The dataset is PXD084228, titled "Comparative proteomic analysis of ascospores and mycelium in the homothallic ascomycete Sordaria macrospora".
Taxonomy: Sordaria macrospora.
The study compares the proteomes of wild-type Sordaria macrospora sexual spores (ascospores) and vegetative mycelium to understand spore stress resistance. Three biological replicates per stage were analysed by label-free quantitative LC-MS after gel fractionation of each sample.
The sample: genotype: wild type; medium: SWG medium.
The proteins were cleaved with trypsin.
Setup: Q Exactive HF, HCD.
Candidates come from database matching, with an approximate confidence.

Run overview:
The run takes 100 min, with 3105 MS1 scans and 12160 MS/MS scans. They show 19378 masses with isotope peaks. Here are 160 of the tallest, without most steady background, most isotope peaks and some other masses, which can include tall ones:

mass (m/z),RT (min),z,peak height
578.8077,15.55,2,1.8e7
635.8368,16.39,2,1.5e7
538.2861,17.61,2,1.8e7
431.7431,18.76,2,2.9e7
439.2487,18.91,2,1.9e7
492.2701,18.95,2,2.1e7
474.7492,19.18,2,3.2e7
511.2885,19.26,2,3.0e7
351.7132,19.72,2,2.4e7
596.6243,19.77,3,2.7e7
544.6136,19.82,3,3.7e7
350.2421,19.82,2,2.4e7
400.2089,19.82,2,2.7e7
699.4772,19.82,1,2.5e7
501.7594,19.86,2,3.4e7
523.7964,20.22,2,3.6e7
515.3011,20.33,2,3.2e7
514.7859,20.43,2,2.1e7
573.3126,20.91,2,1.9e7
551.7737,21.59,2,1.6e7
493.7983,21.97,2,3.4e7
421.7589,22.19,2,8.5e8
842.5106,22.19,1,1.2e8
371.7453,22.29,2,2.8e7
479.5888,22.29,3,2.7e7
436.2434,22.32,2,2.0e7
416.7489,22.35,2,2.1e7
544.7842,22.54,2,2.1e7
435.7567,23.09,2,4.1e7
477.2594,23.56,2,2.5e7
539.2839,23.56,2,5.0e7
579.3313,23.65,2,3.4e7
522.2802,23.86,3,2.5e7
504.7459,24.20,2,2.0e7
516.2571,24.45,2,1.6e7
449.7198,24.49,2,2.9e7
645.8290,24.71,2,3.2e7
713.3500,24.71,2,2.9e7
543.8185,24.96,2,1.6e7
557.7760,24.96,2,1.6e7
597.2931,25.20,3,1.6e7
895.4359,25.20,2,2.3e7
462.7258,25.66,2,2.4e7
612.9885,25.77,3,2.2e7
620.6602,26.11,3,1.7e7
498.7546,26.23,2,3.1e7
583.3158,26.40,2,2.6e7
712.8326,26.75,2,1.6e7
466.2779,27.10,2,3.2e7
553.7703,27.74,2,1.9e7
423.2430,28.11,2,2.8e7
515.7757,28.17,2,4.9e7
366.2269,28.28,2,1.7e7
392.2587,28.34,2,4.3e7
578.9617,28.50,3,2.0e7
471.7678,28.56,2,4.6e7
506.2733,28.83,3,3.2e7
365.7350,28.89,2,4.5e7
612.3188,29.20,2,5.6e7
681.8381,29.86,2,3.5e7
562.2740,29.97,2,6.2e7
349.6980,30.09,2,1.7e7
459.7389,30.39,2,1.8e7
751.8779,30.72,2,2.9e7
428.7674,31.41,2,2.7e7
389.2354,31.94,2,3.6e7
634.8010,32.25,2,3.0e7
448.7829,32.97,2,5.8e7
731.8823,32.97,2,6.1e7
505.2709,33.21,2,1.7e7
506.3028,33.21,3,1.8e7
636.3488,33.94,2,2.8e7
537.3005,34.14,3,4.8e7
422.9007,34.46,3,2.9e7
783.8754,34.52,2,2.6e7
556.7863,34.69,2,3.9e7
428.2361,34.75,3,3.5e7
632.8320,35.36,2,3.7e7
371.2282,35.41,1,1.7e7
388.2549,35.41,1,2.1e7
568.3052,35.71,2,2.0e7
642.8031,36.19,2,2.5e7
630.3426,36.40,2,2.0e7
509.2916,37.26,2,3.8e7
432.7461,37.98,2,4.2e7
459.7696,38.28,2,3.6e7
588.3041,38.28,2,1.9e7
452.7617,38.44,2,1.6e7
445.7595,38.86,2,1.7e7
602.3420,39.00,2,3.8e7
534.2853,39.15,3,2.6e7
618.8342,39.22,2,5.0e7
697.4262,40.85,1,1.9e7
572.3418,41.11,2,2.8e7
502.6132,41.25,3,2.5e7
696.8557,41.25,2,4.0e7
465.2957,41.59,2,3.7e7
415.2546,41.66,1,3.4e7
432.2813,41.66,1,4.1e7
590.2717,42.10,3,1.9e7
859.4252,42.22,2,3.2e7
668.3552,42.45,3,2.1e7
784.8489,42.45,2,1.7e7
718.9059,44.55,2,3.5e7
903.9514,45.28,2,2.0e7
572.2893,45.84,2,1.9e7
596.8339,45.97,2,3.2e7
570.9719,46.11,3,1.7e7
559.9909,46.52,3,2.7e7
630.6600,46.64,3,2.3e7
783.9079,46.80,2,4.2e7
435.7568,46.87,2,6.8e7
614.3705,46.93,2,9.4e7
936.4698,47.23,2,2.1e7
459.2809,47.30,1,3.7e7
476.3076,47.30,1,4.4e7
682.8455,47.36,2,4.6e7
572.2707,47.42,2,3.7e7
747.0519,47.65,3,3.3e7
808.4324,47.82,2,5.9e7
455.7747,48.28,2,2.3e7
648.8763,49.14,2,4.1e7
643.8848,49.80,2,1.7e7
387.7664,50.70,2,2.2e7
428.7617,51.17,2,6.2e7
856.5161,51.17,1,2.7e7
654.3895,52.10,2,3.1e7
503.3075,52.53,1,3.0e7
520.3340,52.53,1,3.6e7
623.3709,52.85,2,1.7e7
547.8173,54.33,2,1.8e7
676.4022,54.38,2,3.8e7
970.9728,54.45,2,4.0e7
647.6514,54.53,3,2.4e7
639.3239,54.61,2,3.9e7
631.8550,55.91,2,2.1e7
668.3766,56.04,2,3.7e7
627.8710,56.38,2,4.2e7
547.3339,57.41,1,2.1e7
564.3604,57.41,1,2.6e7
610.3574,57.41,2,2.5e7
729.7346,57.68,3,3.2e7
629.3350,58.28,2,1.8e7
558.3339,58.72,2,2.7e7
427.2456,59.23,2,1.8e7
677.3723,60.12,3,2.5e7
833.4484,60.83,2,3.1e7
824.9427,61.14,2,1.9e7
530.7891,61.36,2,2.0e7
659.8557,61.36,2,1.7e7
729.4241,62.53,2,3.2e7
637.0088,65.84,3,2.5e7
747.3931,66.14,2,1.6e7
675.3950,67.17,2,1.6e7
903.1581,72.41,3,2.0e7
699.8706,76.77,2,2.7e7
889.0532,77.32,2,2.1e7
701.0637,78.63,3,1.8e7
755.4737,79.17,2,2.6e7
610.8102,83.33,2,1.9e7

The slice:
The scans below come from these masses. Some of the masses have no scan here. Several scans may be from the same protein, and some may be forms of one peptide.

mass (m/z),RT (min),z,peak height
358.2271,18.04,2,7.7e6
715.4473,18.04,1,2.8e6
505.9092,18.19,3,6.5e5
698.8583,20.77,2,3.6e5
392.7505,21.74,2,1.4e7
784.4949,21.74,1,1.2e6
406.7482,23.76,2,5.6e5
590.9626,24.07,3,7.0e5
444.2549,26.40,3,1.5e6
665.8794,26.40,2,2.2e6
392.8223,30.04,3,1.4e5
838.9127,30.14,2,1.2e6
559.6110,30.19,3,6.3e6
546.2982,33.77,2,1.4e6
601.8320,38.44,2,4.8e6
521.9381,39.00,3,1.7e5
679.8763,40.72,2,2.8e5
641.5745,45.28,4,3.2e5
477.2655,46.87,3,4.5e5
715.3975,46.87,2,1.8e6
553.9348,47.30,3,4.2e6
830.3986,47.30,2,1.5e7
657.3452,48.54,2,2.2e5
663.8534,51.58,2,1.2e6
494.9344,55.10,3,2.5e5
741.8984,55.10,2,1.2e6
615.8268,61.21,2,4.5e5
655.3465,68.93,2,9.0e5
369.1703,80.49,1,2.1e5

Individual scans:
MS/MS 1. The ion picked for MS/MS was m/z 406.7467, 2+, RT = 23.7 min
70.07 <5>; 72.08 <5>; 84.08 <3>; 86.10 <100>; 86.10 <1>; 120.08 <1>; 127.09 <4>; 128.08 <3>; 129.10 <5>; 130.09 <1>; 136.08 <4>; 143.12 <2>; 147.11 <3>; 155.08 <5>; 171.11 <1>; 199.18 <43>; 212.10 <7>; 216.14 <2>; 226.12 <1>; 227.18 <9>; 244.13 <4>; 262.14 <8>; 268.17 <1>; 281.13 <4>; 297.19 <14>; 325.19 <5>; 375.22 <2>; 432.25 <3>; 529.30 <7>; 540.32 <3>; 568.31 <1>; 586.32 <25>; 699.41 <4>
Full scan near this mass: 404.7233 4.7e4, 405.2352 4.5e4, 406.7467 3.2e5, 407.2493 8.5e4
Assigned peaks: imm(P) = 70.07 | imm(K-NH3) = 84.08 | imm(L/I) = 86.10 | int GP-CO = 127.09 | y1-H2O = 129.10 | y1-NH3 = 130.09 | int LG-CO = 143.12 | y1 = 147.11 | int GP = 155.08 | int LG = 171.11 | a2 = 199.18 | int GPG = 212.10 | b2 = 227.18 | y2-H2O = 244.13 | y2 = 262.14 | int LGP = 268.17 | int LGPG = 325.19 | y3 = 375.22 | y4 = 432.25 | y5 = 529.30 | y6-H2O = 568.31 | y6 = 586.32 | y7 = 699.41
Proposed peptide: LLGPGLS[Formyl]K (fairly high)
Source protein: Ribosomal protein (SMACR_06705, A0A8S8ZX73)

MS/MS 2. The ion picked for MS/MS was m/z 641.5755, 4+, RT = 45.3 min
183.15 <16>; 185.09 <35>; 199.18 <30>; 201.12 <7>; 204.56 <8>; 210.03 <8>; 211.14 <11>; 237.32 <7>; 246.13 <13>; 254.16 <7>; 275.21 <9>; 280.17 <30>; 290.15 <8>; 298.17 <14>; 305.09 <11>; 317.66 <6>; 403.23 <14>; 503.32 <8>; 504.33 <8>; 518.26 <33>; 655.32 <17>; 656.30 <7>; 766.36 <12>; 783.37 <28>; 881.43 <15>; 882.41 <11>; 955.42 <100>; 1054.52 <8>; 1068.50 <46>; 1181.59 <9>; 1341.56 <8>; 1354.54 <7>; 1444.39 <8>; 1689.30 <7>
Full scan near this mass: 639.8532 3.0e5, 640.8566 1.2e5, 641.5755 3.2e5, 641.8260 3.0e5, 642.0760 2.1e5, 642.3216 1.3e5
Assigned peaks: a2 = 183.15 | int PS = 185.09 | int SI = 201.12 | b2 = 211.14 | int PR = 254.16 | b3-H2O = 280.17 | y2 = 290.15 | b3 = 298.17 | y3 = 403.23 | y4 = 518.26 | y5 = 655.32 | y6 = 783.37 | y8 = 955.42 | y9 = 1068.50 | y10 = 1181.59
Proposed peptide: LPSIPRPNM[Oxidation]SIC[Carbamidomethyl]ILGDQHDIDR (fairly high)
Source protein: Ribosomal protein (SMACR_06705, A0A8S8ZX73)

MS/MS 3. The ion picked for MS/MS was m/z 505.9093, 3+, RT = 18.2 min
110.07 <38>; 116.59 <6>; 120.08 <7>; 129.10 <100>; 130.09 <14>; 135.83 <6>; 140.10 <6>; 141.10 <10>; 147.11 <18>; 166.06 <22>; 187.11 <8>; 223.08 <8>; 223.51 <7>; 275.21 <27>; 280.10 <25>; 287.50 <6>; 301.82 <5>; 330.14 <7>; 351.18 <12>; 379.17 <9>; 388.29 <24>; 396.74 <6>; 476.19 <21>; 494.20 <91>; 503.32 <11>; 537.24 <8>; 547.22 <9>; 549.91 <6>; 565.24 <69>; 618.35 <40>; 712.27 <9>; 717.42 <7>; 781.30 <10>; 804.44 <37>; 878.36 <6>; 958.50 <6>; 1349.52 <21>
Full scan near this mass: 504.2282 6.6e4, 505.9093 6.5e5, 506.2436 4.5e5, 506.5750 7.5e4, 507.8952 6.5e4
Assigned peaks: imm(H) = 110.07 | y1-H2O = 129.10 | y1-NH3 = 130.09 | y1 = 147.11 | b1 = 166.06 | int SV = 187.11 | b2 = 223.08 | y2 = 275.21 | b3 = 280.10 | a4 = 351.18 | b4 = 379.17 | y3 = 388.29 | b5-H2O = 476.19 | b5 = 494.20 | y4 = 503.32 | a6 = 537.24 | b6-H2O = 547.22 | b6 = 565.24 | y5 = 618.35 | b7 = 712.27 | y6 = 717.42 | b8-H2O = 781.30 | y7 = 804.44
Proposed peptide: [Formyl]-HGGVDAM[Oxidation]SVDDLKK (fairly high)
Source protein: Ribosomal protein (SMACR_06705, A0A8S8ZX73)

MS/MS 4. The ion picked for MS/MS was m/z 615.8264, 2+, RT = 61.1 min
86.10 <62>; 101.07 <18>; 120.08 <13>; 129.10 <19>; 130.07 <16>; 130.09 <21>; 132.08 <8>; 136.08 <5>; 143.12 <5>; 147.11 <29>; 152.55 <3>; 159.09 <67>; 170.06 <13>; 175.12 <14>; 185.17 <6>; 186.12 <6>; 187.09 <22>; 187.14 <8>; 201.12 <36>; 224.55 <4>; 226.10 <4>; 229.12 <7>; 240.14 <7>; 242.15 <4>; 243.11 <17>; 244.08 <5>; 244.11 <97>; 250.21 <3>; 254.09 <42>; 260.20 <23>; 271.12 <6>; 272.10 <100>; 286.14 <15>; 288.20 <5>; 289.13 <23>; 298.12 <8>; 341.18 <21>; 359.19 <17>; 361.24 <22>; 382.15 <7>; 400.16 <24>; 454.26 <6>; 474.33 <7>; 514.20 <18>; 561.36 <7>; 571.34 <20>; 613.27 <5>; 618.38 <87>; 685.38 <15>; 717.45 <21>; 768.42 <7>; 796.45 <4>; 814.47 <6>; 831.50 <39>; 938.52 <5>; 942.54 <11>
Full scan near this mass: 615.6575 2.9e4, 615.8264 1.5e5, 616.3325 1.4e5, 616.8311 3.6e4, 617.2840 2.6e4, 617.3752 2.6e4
Assigned peaks: imm(L/I) = 86.10 | imm(Q) = 101.07 | y1-H2O = 129.10 | y1-NH3 = 130.09 | y1 = 147.11 | imm(W) = 159.09 | int SL = 201.12 | int QN = 243.11 | a2 = 244.11 | b2-H2O = 254.09 | y2 = 260.20 | b2 = 272.10 | int GSLT = 359.19 | y3 = 361.24 | b3-H2O = 382.15 | b3 = 400.16 | y4 = 474.33 | b4 = 514.20 | y5 = 561.36 | b5 = 613.27 | y6 = 618.38 | y7 = 717.45 | y8-NH3 = 814.47 | y8 = 831.50
Proposed peptide: [Formyl]-GWQNVGSLTIK (fairly high)
Source protein: Ribosomal protein (SMACR_06705, A0A8S8ZX73)

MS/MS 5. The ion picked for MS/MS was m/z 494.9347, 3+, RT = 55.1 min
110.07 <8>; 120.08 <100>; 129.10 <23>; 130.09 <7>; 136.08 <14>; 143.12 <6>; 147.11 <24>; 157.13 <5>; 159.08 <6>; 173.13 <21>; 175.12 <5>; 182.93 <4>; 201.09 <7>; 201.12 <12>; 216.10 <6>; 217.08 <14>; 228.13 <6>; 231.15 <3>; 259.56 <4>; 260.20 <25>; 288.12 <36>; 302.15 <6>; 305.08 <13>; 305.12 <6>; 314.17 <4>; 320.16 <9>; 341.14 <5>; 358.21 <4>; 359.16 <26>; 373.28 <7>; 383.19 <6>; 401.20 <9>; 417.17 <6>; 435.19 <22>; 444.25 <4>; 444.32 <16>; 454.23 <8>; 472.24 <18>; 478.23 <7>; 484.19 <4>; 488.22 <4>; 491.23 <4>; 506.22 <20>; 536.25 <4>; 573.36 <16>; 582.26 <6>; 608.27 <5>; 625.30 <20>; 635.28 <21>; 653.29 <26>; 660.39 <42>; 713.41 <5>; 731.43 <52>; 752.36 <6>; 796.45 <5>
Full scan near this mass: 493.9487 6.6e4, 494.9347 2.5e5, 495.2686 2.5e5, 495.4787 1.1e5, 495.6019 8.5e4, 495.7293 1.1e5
Assigned peaks: imm(F) = 120.08 | a1 = 129.10 | y1-NH3 = 130.09 | imm(Y) = 136.08 | y1 = 147.11 | int AS = 159.08 | int EA = 201.09 | int SE = 217.08 | y2 = 260.20 | int ASE = 288.12 | b2-H2O = 302.15 | int EAL = 314.17 | b2 = 320.16 | int ASEA = 359.16 | y3 = 373.28 | int SEAL = 401.20 | b3-H2O = 417.17 | b3 = 435.19 | y4 = 444.32 | a4 = 478.23 | b4-H2O = 488.22 | b4 = 506.22 | y5 = 573.36 | a5 = 625.30 | b5-H2O = 635.28 | b5 = 653.29 | y6 = 660.39 | y7-H2O = 713.41 | y7 = 731.43 | b6 = 752.36
Proposed peptide: [Formyl]-KYDAFVASEALIK (fairly high)
Source protein: Ribosomal protein (SMACR_06705, A0A8S8ZX73)

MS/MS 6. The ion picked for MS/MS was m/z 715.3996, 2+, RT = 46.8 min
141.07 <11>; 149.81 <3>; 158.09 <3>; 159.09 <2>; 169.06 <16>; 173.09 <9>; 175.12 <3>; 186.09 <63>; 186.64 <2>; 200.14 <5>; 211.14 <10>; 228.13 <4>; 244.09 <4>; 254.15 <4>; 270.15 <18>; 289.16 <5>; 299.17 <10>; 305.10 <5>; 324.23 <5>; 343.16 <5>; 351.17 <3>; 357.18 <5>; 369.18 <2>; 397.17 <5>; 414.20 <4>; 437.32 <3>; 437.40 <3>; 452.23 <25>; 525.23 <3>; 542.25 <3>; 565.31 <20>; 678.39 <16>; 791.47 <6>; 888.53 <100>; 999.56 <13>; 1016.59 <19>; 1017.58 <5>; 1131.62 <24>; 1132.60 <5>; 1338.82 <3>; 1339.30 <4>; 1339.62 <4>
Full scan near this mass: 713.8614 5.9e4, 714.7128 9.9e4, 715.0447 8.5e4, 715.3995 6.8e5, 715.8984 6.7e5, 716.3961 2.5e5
Assigned peaks: a2 = 158.09 | b2-NH3 = 169.06 | y1 = 175.12 | b2 = 186.09 | int NL-CO = 200.14 | int PL = 211.14 | int NL = 228.13 | int DQ = 244.09 | y2 = 289.16 | b3 = 299.17 | int PLL = 324.23 | int NLD = 343.16 | int LDQ = 357.18 | b4-NH3 = 397.17 | b4 = 414.20 | y3 = 452.23 | b5-NH3 = 525.23 | b5 = 542.25 | y4 = 565.31 | y5 = 678.39 | y6 = 791.47 | y7 = 888.53 | y8-NH3 = 999.56 | y8 = 1016.59 | y9 = 1131.62
Proposed peptide: ANLDQPLLIYNR (high)
Source protein: Uncharacterized protein (SMACR_00871, A0A8S9A7H8)

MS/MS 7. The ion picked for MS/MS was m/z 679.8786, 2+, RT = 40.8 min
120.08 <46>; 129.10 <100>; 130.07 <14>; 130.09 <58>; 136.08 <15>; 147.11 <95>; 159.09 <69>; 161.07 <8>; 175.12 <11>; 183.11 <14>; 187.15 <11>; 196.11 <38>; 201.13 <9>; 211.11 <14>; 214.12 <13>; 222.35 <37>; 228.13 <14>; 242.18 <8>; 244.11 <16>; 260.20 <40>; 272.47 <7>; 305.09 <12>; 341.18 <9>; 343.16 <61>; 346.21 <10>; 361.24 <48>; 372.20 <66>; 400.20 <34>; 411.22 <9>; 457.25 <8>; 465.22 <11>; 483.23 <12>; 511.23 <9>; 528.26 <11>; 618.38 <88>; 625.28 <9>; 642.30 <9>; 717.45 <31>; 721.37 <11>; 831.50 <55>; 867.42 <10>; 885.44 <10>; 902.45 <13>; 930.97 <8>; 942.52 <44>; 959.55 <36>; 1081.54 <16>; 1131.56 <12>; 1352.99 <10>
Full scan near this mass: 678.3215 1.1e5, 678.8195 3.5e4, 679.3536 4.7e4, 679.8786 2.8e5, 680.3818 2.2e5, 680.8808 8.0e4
Against scan 4, the neutral mass is about 128.10 Da heavier. Shared peaks include scan 4's y1, y2, y3, y6, y7 and y8. Moved by the same mass: that scan's b2 to 400.20 (b3 here), b3 to 528.26 (b4 here), b4 to 642.30 (b5 here).
Assigned peaks: a1 = 129.10 | y1-NH3 = 130.09 | y1 = 147.11 | imm(W) = 159.09 | int SL-H2O = 183.11 | b2-H2O = 196.11 | int SL = 201.13 | b2 = 214.12 | y2-H2O = 242.18 | int GW = 244.11 | y2 = 260.20 | y3 = 361.24 | a3 = 372.20 | b3 = 400.20 | b4-NH3 = 511.23 | b4 = 528.26 | y6 = 618.38 | b5-NH3 = 625.28 | b5 = 642.30 | y7 = 717.45 | y8 = 831.50 | b8-H2O = 867.42 | y9-NH3 = 942.52 | y9 = 959.55 | b10-H2O = 1081.54
Proposed peptide: [Formyl]-KGWQNVGSLTIK (fairly high)
Source protein: Ribosomal protein (SMACR_06705, A0A8S8ZX73)

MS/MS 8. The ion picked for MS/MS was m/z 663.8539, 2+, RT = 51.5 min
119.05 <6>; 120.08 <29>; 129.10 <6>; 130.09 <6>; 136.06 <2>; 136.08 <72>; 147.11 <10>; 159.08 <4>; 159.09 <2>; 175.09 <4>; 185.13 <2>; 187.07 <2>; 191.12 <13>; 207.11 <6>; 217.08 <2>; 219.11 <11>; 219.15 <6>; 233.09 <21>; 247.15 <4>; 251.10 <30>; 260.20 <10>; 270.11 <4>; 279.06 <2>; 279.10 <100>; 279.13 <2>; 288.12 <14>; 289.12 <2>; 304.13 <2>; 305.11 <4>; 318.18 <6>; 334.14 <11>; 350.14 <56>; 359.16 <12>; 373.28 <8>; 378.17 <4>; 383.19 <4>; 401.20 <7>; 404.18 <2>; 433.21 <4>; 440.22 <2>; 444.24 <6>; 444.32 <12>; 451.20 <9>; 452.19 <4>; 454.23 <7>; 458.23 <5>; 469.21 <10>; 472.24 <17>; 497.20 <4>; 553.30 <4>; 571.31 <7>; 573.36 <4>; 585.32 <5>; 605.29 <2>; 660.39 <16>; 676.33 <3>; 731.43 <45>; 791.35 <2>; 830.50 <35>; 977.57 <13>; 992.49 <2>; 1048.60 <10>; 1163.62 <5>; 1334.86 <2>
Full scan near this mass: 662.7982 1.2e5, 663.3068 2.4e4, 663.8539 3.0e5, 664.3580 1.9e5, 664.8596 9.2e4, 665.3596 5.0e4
Against scan 5, this peptide measures about 156.09 Da lighter. Recurring here: scan 5's y1, y2, y3, y4, y5, y6 and y7. Moved by the same mass: that scan's b3 to 279.10 (b2 here), b4 to 350.14 (b3 here), b5 to 497.20 (b4 here).
Assigned peaks: imm(F) = 120.08 | y1-H2O = 129.10 | y1-NH3 = 130.09 | imm(Y) = 136.08 | y1 = 147.11 | int AS = 159.08 | int AL = 185.13 | int DA = 187.07 | int AF-CO = 191.12 | int SE = 217.08 | int AF = 219.11 | int FV-CO = 219.15 | int FV = 247.15 | a2 = 251.10 | y2 = 260.20 | int ASE-H2O = 270.11 | b2 = 279.10 | int ASE = 288.12 | int AFV = 318.18 | int DAF = 334.14 | b3 = 350.14 | int ASEA = 359.16 | y3 = 373.28 | int SEAL = 401.20 | int DAFV = 433.21 | y4 = 444.32 | a4 = 469.21 | b4 = 497.20 | y5 = 573.36 | y6 = 660.39 | y7 = 731.43 | y8 = 830.50 | y9 = 977.57 | y10 = 1048.60 | y11 = 1163.62
Proposed peptide: YDAFVASEALIK (high)
Source protein: Ribosomal protein (SMACR_06705, A0A8S8ZX73)

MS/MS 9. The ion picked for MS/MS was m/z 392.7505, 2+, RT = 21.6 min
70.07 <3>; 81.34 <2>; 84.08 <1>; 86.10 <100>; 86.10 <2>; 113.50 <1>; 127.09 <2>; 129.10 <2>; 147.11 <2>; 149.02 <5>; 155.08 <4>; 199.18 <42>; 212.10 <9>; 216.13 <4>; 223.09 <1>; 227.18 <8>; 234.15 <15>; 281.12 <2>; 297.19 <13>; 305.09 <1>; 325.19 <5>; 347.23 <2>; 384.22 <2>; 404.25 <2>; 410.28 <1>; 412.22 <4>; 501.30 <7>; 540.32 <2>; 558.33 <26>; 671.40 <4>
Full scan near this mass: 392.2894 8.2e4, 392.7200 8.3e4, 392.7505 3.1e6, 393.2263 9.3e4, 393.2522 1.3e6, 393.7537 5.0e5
Against scan 1, the neutral mass is about 27.99 Da lighter. Shared peaks include that scan's b2 and y1. Moved by the same mass: scan 1's y2 to 234.15, y3 to 347.23, y4 to 404.25, y5 to 501.30, y6 to 558.33.
Assigned peaks: imm(P) = 70.07 | imm(K-NH3) = 84.08 | imm(L/I) = 86.10 | int GP-CO = 127.09 | y1-H2O = 129.10 | y1 = 147.11 | int GP = 155.08 | a2 = 199.18 | int GPG = 212.10 | y2-H2O = 216.13 | b2 = 227.18 | y2 = 234.15 | int LGPG = 325.19 | y3 = 347.23 | y4 = 404.25 | y5 = 501.30 | y6-H2O = 540.32 | y6 = 558.33 | y7 = 671.40
Proposed peptide: LLGPGLSK (high)
Source protein: Ribosomal protein (SMACR_06705, A0A8S8ZX73)

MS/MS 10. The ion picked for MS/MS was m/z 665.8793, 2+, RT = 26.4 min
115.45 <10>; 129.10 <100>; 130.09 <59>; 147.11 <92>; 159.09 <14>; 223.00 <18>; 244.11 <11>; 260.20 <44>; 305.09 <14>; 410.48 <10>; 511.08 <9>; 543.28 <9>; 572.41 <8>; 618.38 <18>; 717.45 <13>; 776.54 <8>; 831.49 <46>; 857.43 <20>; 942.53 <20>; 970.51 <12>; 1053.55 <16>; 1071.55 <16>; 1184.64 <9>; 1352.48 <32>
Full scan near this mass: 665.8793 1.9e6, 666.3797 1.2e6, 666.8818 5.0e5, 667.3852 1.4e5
Relative to scan 7, the neutral mass is about 28.00 Da lighter. The peaks in common include that scan's y1, y2, y6, y7 and y8.
Assigned peaks: y1-H2O = 129.10 | y1-NH3 = 130.09 | y1 = 147.11 | imm(W) = 159.09 | int GW = 244.11 | y2 = 260.20 | y6 = 618.38 | y7 = 717.45 | y8 = 831.49 | b8 = 857.43 | y9-NH3 = 942.53 | b9 = 970.51 | b10-H2O = 1053.55 | b10 = 1071.55 | b11 = 1184.64
Proposed peptide: KGWQNVGSLTIK (high)
Source protein: Ribosomal protein (SMACR_06705, A0A8S8ZX73)

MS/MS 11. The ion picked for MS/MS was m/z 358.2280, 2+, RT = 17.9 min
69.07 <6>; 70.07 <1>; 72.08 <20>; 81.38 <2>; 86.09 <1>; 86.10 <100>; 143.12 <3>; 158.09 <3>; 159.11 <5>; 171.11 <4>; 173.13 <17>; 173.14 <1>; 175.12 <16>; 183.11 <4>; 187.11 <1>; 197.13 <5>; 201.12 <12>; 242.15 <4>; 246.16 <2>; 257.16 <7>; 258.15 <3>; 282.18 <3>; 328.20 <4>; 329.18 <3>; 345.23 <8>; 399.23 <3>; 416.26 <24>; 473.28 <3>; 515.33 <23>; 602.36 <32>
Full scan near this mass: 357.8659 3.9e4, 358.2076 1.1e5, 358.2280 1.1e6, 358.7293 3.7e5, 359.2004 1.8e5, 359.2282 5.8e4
Assigned peaks: imm(V) = 72.08 | imm(L/I) = 86.10 | int VA-CO = 143.12 | y1-NH3 = 158.09 | int SV-CO = 159.11 | int VA = 171.11 | a2 = 173.13 | y1 = 175.12 | b2-H2O = 183.11 | int SV = 187.11 | b2 = 201.12 | int VAA = 242.15 | y2-NH3 = 257.16 | int SVA = 258.15 | b3-H2O = 282.18 | y3-NH3 = 328.20 | int SVAA = 329.18 | y3 = 345.23 | y4-NH3 = 399.23 | y4 = 416.26 | y5 = 515.33 | y6 = 602.36
Proposed peptide: ISVAAVR (high)
Source protein: Ribosomal protein (SMACR_06705, A0A8S8ZX73)

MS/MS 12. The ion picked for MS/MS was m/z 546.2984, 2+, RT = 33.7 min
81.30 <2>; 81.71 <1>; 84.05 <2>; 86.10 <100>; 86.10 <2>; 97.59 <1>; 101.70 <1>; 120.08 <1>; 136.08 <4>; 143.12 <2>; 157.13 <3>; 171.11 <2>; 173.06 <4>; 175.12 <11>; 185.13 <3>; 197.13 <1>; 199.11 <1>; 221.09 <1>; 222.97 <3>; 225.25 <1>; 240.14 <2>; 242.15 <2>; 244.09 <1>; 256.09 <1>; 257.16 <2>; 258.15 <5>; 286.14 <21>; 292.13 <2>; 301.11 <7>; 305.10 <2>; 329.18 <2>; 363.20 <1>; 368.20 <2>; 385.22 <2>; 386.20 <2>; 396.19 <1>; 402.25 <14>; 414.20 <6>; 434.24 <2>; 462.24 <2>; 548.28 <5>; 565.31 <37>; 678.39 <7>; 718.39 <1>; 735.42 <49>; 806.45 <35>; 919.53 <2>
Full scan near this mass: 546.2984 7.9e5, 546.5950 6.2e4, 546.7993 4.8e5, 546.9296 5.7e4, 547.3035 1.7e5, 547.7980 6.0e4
Assigned peaks: imm(L/I) = 86.10 | imm(Y) = 136.08 | int GI-CO = 143.12 | int IA-CO = 157.13 | int GI = 171.11 | b2 = 173.06 | y1 = 175.12 | int IA = 185.13 | int YG = 221.09 | int IAG = 242.15 | y2-NH3 = 257.16 | a3 = 258.15 | b3 = 286.14 | int YGA = 292.13 | y4-NH3 = 385.22 | a5 = 386.20 | b5-H2O = 396.19 | y4 = 402.25 | b5 = 414.20 | y5-NH3 = 548.28 | y5 = 565.31 | y6 = 678.39 | y7-NH3 = 718.39 | y7 = 735.42 | y8 = 806.45
Proposed peptide: GDIAGIYGAVR (high)
Source protein: Uncharacterized protein (SMACR_00871, A0A8S9A7H8)

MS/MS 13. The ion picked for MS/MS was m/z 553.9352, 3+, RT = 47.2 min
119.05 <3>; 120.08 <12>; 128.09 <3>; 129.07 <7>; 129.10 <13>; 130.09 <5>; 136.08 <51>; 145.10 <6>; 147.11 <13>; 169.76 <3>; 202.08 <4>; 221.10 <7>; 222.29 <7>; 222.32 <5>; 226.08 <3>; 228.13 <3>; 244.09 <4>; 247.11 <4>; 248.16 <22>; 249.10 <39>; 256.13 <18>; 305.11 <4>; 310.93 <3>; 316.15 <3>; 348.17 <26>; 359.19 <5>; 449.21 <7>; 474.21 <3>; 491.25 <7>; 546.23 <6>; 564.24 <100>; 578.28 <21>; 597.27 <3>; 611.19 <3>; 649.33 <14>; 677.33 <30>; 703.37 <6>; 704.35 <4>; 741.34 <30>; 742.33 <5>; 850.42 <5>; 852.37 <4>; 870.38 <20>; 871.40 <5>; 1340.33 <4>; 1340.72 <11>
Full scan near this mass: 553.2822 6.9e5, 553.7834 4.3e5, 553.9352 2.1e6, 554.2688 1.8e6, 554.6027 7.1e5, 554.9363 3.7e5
Assigned peaks: y1-H2O = 129.10 | y1-NH3 = 130.09 | imm(Y) = 136.08 | y1 = 147.11 | int SN = 202.08 | a2 = 221.10 | int NE-H2O = 226.08 | int NE = 244.09 | y2 = 248.16 | b2 = 249.10 | b3 = 348.17 | y3-H2O = 359.19 | b4 = 449.21 | y4-NH3 = 474.21 | y4 = 491.25 | b5-H2O = 546.23 | b5 = 564.24 | y5 = 578.28 | a6 = 649.33 | b6 = 677.33 | y6 = 741.34 | y7-H2O = 852.37 | y7 = 870.38
Proposed peptide: [Gln->pyro-Glu]-QHVTDLLEYSNETK (high)
Source protein: Ribosomal protein (SMACR_06705, A0A8S8ZX73)

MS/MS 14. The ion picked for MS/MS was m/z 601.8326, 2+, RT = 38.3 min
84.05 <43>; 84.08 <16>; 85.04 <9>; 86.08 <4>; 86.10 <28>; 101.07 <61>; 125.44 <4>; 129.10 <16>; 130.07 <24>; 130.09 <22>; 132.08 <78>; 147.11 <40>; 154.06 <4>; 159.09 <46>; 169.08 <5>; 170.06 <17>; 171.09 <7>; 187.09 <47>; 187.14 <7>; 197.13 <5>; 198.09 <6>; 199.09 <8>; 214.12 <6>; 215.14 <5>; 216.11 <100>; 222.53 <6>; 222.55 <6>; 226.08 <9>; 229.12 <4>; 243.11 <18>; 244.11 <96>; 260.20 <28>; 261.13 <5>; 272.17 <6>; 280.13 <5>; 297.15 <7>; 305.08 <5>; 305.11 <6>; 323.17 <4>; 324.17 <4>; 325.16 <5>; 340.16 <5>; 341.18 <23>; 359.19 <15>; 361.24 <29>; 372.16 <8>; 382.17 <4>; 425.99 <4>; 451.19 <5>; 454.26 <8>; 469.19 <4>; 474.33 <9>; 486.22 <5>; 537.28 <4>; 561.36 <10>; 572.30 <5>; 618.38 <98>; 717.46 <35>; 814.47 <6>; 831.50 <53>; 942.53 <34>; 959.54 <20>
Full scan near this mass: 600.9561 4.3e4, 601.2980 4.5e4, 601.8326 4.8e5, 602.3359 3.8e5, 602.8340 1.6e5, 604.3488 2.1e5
Compared with scan 4, the neutral mass is about 27.99 Da lighter. Recurring here: scan 4's y1, y2, y3, y4, y5, y6, y7 and y8. Shifted by that mass: that scan's b2 to 244.11, b3 to 372.16.
Assigned peaks: imm(Q-NH3) = 84.05 | imm(K-NH3) = 84.08 | imm(L/I) = 86.10 | imm(Q) = 101.07 | y1-H2O = 129.10 | y1-NH3 = 130.09 | y1 = 147.11 | imm(W) = 159.09 | int LT-CO = 187.14 | int LT-H2O = 197.13 | int NV = 214.12 | int LT = 215.14 | a2 = 216.11 | int QN = 243.11 | b2 = 244.11 | y2 = 260.20 | int GSLT = 359.19 | y3 = 361.24 | b3 = 372.16 | y4 = 474.33 | y5 = 561.36 | y6 = 618.38 | y7 = 717.46 | y8-NH3 = 814.47 | y8 = 831.50 | y9-NH3 = 942.53 | y9 = 959.54
Proposed peptide: GWQNVGSLTIK (high)
Source protein: Ribosomal protein (SMACR_06705, A0A8S8ZX73)

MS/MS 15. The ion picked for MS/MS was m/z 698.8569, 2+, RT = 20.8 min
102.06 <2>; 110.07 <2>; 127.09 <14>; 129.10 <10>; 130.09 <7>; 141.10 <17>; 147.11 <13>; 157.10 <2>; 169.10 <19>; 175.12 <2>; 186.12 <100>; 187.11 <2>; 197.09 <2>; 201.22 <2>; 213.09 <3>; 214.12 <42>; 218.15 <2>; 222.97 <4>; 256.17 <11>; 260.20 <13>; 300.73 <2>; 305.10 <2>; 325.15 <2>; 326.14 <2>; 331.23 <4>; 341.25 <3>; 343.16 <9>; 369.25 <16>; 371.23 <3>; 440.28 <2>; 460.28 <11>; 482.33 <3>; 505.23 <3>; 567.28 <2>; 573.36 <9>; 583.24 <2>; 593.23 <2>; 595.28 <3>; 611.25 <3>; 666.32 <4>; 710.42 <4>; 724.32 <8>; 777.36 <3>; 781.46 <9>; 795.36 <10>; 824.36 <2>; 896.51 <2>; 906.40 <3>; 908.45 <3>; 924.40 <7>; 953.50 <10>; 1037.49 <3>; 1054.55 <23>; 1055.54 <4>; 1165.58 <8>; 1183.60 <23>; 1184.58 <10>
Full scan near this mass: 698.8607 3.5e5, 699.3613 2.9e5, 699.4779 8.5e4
Assigned peaks: imm(E) = 102.06 | imm(H) = 110.07 | y1-H2O = 129.10 | y1-NH3 = 130.09 | y1 = 147.11 | a2 = 186.12 | b2-NH3 = 197.09 | b2 = 214.12 | y2 = 260.20 | b3-H2O = 325.15 | b3-NH3 = 326.14 | b3 = 343.16 | y3-H2O = 371.23 | y4 = 460.28 | y5 = 573.36 | y6 = 710.42 | y7 = 781.46 | b8 = 824.36 | y9 = 953.50 | y10 = 1054.55 | y11-H2O = 1165.58 | y11 = 1183.60
Proposed peptide: NVETGDAHLAELK (high)
Source protein: Uncharacterized protein (SMACR_00871, A0A8S9A7H8)

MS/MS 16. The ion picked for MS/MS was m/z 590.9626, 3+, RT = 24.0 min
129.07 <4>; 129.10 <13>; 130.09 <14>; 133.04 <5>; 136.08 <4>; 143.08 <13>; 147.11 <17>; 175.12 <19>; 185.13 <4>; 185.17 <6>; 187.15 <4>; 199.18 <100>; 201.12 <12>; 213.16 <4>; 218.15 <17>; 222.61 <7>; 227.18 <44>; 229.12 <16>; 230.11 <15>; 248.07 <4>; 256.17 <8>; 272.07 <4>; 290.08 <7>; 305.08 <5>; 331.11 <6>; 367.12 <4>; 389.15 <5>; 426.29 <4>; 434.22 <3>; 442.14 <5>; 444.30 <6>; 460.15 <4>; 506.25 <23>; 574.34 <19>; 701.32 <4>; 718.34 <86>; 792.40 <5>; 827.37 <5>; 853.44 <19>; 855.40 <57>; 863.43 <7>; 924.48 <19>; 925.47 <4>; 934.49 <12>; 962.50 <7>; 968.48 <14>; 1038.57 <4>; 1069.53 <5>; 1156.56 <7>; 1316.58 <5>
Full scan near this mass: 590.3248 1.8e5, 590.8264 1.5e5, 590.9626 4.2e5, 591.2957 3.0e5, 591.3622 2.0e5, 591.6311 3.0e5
Assigned peaks: imm(C(cam)) = 133.04 | y1 = 175.12 | int IV-CO = 185.17 | a2 = 199.18 | int VE-CO = 201.12 | int IV = 213.16 | b2 = 227.18 | int VE = 229.12 | int C[Carbamidomethyl]S = 248.07 | int EC[Carbamidomethyl]-H2O = 272.07 | int EC[Carbamidomethyl] = 290.08 | int VEC[Carbamidomethyl] = 389.15 | y4 = 506.25 | y6-NH3 = 701.32 | y6 = 718.34 | y7 = 855.40 | y8 = 968.48 | y9 = 1069.53 | y10 = 1156.56 | y11 = 1316.58
Proposed peptide: LIVEC[Carbamidomethyl]STIHPDTTER (high)
Source protein: Uncharacterized protein (SMACR_00871, A0A8S9A7H8)

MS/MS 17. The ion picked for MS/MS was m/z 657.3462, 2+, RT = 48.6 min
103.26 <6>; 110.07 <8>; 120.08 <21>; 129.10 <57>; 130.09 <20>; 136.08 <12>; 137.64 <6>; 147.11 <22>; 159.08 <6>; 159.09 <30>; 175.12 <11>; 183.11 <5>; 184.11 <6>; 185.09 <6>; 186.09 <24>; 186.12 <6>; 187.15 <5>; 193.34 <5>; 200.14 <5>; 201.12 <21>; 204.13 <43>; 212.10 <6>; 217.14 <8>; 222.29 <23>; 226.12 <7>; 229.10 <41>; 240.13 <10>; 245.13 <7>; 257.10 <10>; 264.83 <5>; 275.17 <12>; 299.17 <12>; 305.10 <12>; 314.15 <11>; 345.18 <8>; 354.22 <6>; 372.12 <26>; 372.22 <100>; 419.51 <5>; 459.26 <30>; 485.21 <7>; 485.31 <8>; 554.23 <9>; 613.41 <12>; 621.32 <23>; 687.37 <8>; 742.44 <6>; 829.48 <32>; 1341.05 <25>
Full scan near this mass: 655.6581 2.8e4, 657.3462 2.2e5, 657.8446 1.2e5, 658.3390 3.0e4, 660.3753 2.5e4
Assigned peaks: y1-H2O = 129.10 | y1-NH3 = 130.09 | y1 = 147.11 | int LS-H2O = 183.11 | y2-H2O = 186.12 | int LS = 201.12 | y2 = 204.13 | int PAG = 226.12 | a2 = 229.10 | b2 = 257.10 | y3 = 275.17 | int SEK = 345.18 | b3 = 372.12 | y4 = 372.22 | b4 = 485.21 | y5 = 485.31 | b5-H2O = 554.23 | y6 = 613.41 | y7 = 742.44 | y8 = 829.48
Proposed peptide: C[Pyro-carbamidomethyl]IDLSEKLPAGK (medium)
Source protein: Uncharacterized protein (SMACR_00871, A0A8S9A7H8), if the peptide is right

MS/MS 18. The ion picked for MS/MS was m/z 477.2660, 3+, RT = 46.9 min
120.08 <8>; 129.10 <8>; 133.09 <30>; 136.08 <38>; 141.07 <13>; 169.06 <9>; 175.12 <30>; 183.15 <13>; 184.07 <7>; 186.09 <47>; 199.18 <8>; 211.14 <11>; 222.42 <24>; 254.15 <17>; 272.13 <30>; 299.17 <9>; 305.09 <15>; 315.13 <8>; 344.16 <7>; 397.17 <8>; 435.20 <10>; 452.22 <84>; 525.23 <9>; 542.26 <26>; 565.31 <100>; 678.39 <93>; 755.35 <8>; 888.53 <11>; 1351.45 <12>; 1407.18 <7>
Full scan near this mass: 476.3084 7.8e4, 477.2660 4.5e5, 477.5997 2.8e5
Same neutral mass as scan 6, at another charge and at about the same time. The peaks in common include scan 6's b2, b3, b5, y1, y3, y4, y5 and y7.
Assigned peaks: imm(Y) = 136.08 | b2-NH3 = 169.06 | y1 = 175.12 | int PL-CO = 183.15 | b2 = 186.09 | int PL = 211.14 | y2-NH3 = 272.13 | b3 = 299.17 | b4-NH3 = 397.17 | y3-NH3 = 435.20 | y3 = 452.22 | b5-NH3 = 525.23 | b5 = 542.26 | y4 = 565.31 | y5 = 678.39 | y7 = 888.53
Proposed peptide: ANLDQPLLIYNR (high)
Source protein: Uncharacterized protein (SMACR_00871, A0A8S9A7H8)

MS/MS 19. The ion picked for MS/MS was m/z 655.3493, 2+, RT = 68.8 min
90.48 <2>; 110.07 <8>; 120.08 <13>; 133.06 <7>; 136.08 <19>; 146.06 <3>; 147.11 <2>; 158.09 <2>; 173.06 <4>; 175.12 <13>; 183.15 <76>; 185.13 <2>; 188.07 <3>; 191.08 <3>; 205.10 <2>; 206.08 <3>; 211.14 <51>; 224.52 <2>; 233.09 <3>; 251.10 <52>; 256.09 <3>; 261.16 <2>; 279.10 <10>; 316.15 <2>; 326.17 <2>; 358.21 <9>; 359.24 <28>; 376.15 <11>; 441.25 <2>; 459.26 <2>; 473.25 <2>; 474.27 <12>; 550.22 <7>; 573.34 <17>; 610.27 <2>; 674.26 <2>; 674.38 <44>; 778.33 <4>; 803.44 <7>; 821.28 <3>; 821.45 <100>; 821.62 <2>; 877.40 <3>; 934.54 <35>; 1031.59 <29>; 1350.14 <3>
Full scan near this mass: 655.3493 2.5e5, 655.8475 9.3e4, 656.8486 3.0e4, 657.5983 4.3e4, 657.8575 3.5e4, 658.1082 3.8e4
Assigned peaks: imm(F) = 120.08 | imm(Y) = 136.08 | y1-NH3 = 158.09 | y1 = 175.12 | int PL-CO = 183.15 | int LA = 185.13 | int PL = 211.14 | a2 = 251.10 | int LF = 261.16 | b2 = 279.10 | int TVD = 316.15 | int PLF = 358.21 | y3 = 359.24 | b3 = 376.15 | y8-NH3²⁺ = 459.26 | y4 = 474.27 | y5 = 573.34 | y6 = 674.38 | y7-H2O = 803.44 | y7 = 821.45 | y8 = 934.54 | y9 = 1031.59
Proposed peptide: DYPLFTVDLAR (fairly high)
Source protein: Uncharacterized protein (SMACR_00871, A0A8S9A7H8)

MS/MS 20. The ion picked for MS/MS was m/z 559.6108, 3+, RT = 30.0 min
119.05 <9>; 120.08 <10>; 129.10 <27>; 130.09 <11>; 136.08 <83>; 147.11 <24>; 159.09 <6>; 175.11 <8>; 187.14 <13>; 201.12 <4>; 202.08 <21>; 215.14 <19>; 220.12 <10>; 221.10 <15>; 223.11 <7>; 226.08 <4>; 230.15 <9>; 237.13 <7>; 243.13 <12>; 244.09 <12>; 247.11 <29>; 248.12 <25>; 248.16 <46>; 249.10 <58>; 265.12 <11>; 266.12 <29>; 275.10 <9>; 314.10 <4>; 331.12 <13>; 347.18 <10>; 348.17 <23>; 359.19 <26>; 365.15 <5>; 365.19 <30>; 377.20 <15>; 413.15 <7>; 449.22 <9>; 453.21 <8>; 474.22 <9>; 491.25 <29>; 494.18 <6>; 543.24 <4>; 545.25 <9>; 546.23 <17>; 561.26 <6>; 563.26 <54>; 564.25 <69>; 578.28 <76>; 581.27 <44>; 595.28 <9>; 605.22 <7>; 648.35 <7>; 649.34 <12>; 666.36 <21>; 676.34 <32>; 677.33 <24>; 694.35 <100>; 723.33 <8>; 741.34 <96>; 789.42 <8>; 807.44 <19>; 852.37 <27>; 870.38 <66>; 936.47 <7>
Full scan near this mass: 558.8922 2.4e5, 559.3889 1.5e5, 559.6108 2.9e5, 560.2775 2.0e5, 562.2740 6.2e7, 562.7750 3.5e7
Relative to scan 13, the neutral mass is about 17.03 Da heavier. Recurring here: scan 13's y1, y2, y4, y5, y6 and y7. Shifted by that mass: that scan's b2 to 266.12, b3 to 365.19, b5 to 581.27, b6 to 694.35.
Assigned peaks: y1-H2O = 129.10 | y1-NH3 = 130.09 | imm(Y) = 136.08 | y1 = 147.11 | int VT = 201.12 | int SN = 202.08 | int LE-CO = 215.14 | int NE-H2O = 226.08 | y2-H2O = 230.15 | int HV = 237.13 | int LE = 243.13 | int NE = 244.09 | b2-H2O = 248.12 | y2 = 248.16 | b2-NH3 = 249.10 | b2 = 266.12 | int SNE = 331.12 | b3-H2O = 347.18 | b3-NH3 = 348.17 | y3-H2O = 359.19 | int YSN = 365.15 | b3 = 365.19 | y3 = 377.20 | b4-NH3 = 449.22 | int HVTD = 453.21 | y4-NH3 = 474.22 | y4 = 491.25 | b5-H2O = 563.26 | b5-NH3 = 564.25 | y5 = 578.28 | b5 = 581.27 | a6 = 666.36 | b6-H2O = 676.34 | b6-NH3 = 677.33 | b6 = 694.35 | y6-H2O = 723.33 | y6 = 741.34 | b7-H2O = 789.42 | b7 = 807.44 | y7-H2O = 852.37 | y7 = 870.38 | b8 = 936.47
Proposed peptide: QHVTDLLEYSNETK (high)
Source protein: Ribosomal protein (SMACR_06705, A0A8S8ZX73)

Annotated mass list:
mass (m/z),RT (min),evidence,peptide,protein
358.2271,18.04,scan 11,ISVAAVR,Ribosomal protein (A0A8S8ZX73)
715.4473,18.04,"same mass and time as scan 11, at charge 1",ISVAAVR,Ribosomal protein (A0A8S8ZX73)
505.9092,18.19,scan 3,[Formyl]-HGGVDAM[Oxidation]SVDDLKK,Ribosomal protein (A0A8S8ZX73)
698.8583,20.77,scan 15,NVETGDAHLAELK,Uncharacterized protein (A0A8S9A7H8)
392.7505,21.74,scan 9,LLGPGLSK,Ribosomal protein (A0A8S8ZX73)
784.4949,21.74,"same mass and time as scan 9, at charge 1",LLGPGLSK,Ribosomal protein (A0A8S8ZX73)
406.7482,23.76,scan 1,LLGPGLS[Formyl]K,Ribosomal protein (A0A8S8ZX73)
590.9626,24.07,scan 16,LIVEC[Carbamidomethyl]STIHPDTTER,Uncharacterized protein (A0A8S9A7H8)
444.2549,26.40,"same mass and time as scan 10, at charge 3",KGWQNVGSLTIK,Ribosomal protein (A0A8S8ZX73)
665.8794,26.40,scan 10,KGWQNVGSLTIK,Ribosomal protein (A0A8S8ZX73)
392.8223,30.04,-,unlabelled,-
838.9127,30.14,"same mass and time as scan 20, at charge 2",QHVTDLLEYSNETK,Ribosomal protein (A0A8S8ZX73)
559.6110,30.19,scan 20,QHVTDLLEYSNETK,Ribosomal protein (A0A8S8ZX73)
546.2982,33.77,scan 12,GDIAGIYGAVR,Uncharacterized protein (A0A8S9A7H8)
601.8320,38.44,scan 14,GWQNVGSLTIK,Ribosomal protein (A0A8S8ZX73)
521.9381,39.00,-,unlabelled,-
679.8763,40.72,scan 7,[Formyl]-KGWQNVGSLTIK,Ribosomal protein (A0A8S8ZX73)
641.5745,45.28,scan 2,LPSIPRPNM[Oxidation]SIC[Carbamidomethyl]ILGDQHDIDR,Ribosomal protein (A0A8S8ZX73)
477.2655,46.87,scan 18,ANLDQPLLIYNR,Uncharacterized protein (A0A8S9A7H8)
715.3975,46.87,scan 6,ANLDQPLLIYNR,Uncharacterized protein (A0A8S9A7H8)
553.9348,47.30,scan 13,[Gln->pyro-Glu]-QHVTDLLEYSNETK,Ribosomal protein (A0A8S8ZX73)
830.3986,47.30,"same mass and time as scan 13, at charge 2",[Gln->pyro-Glu]-QHVTDLLEYSNETK,Ribosomal protein (A0A8S8ZX73)
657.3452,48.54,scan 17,C[Pyro-carbamidomethyl]IDLSEKLPAGK (uncertain),"Uncharacterized protein (A0A8S9A7H8), if the peptide is right"
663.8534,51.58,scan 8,YDAFVASEALIK,Ribosomal protein (A0A8S8ZX73)
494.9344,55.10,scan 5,[Formyl]-KYDAFVASEALIK,Ribosomal protein (A0A8S8ZX73)
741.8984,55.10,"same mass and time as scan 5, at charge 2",[Formyl]-KYDAFVASEALIK,Ribosomal protein (A0A8S8ZX73)
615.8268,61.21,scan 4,[Formyl]-GWQNVGSLTIK,Ribosomal protein (A0A8S8ZX73)
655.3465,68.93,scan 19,DYPLFTVDLAR,Uncharacterized protein (A0A8S9A7H8)
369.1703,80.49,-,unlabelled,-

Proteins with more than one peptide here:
- Scans 1, 2, 3, 4, 5, 7, 8, 9, 10, 11, 13, 14 and 20: 9 peptides of Ribosomal protein (SMACR_06705, A0A8S8ZX73). These scans cover residues 4-24, 55-76, 79-92, 106-118, 123-130 and 196-207 of its 217 residues.
- Scans 6, 12, 15, 16, 18 and 19: 5 peptides of Uncharacterized protein (SMACR_00871, A0A8S9A7H8). These scans cover residues 25-36, 95-109, 238-248, 267-279 and 286-296 of its 306 residues. Scan 17 may belong here too.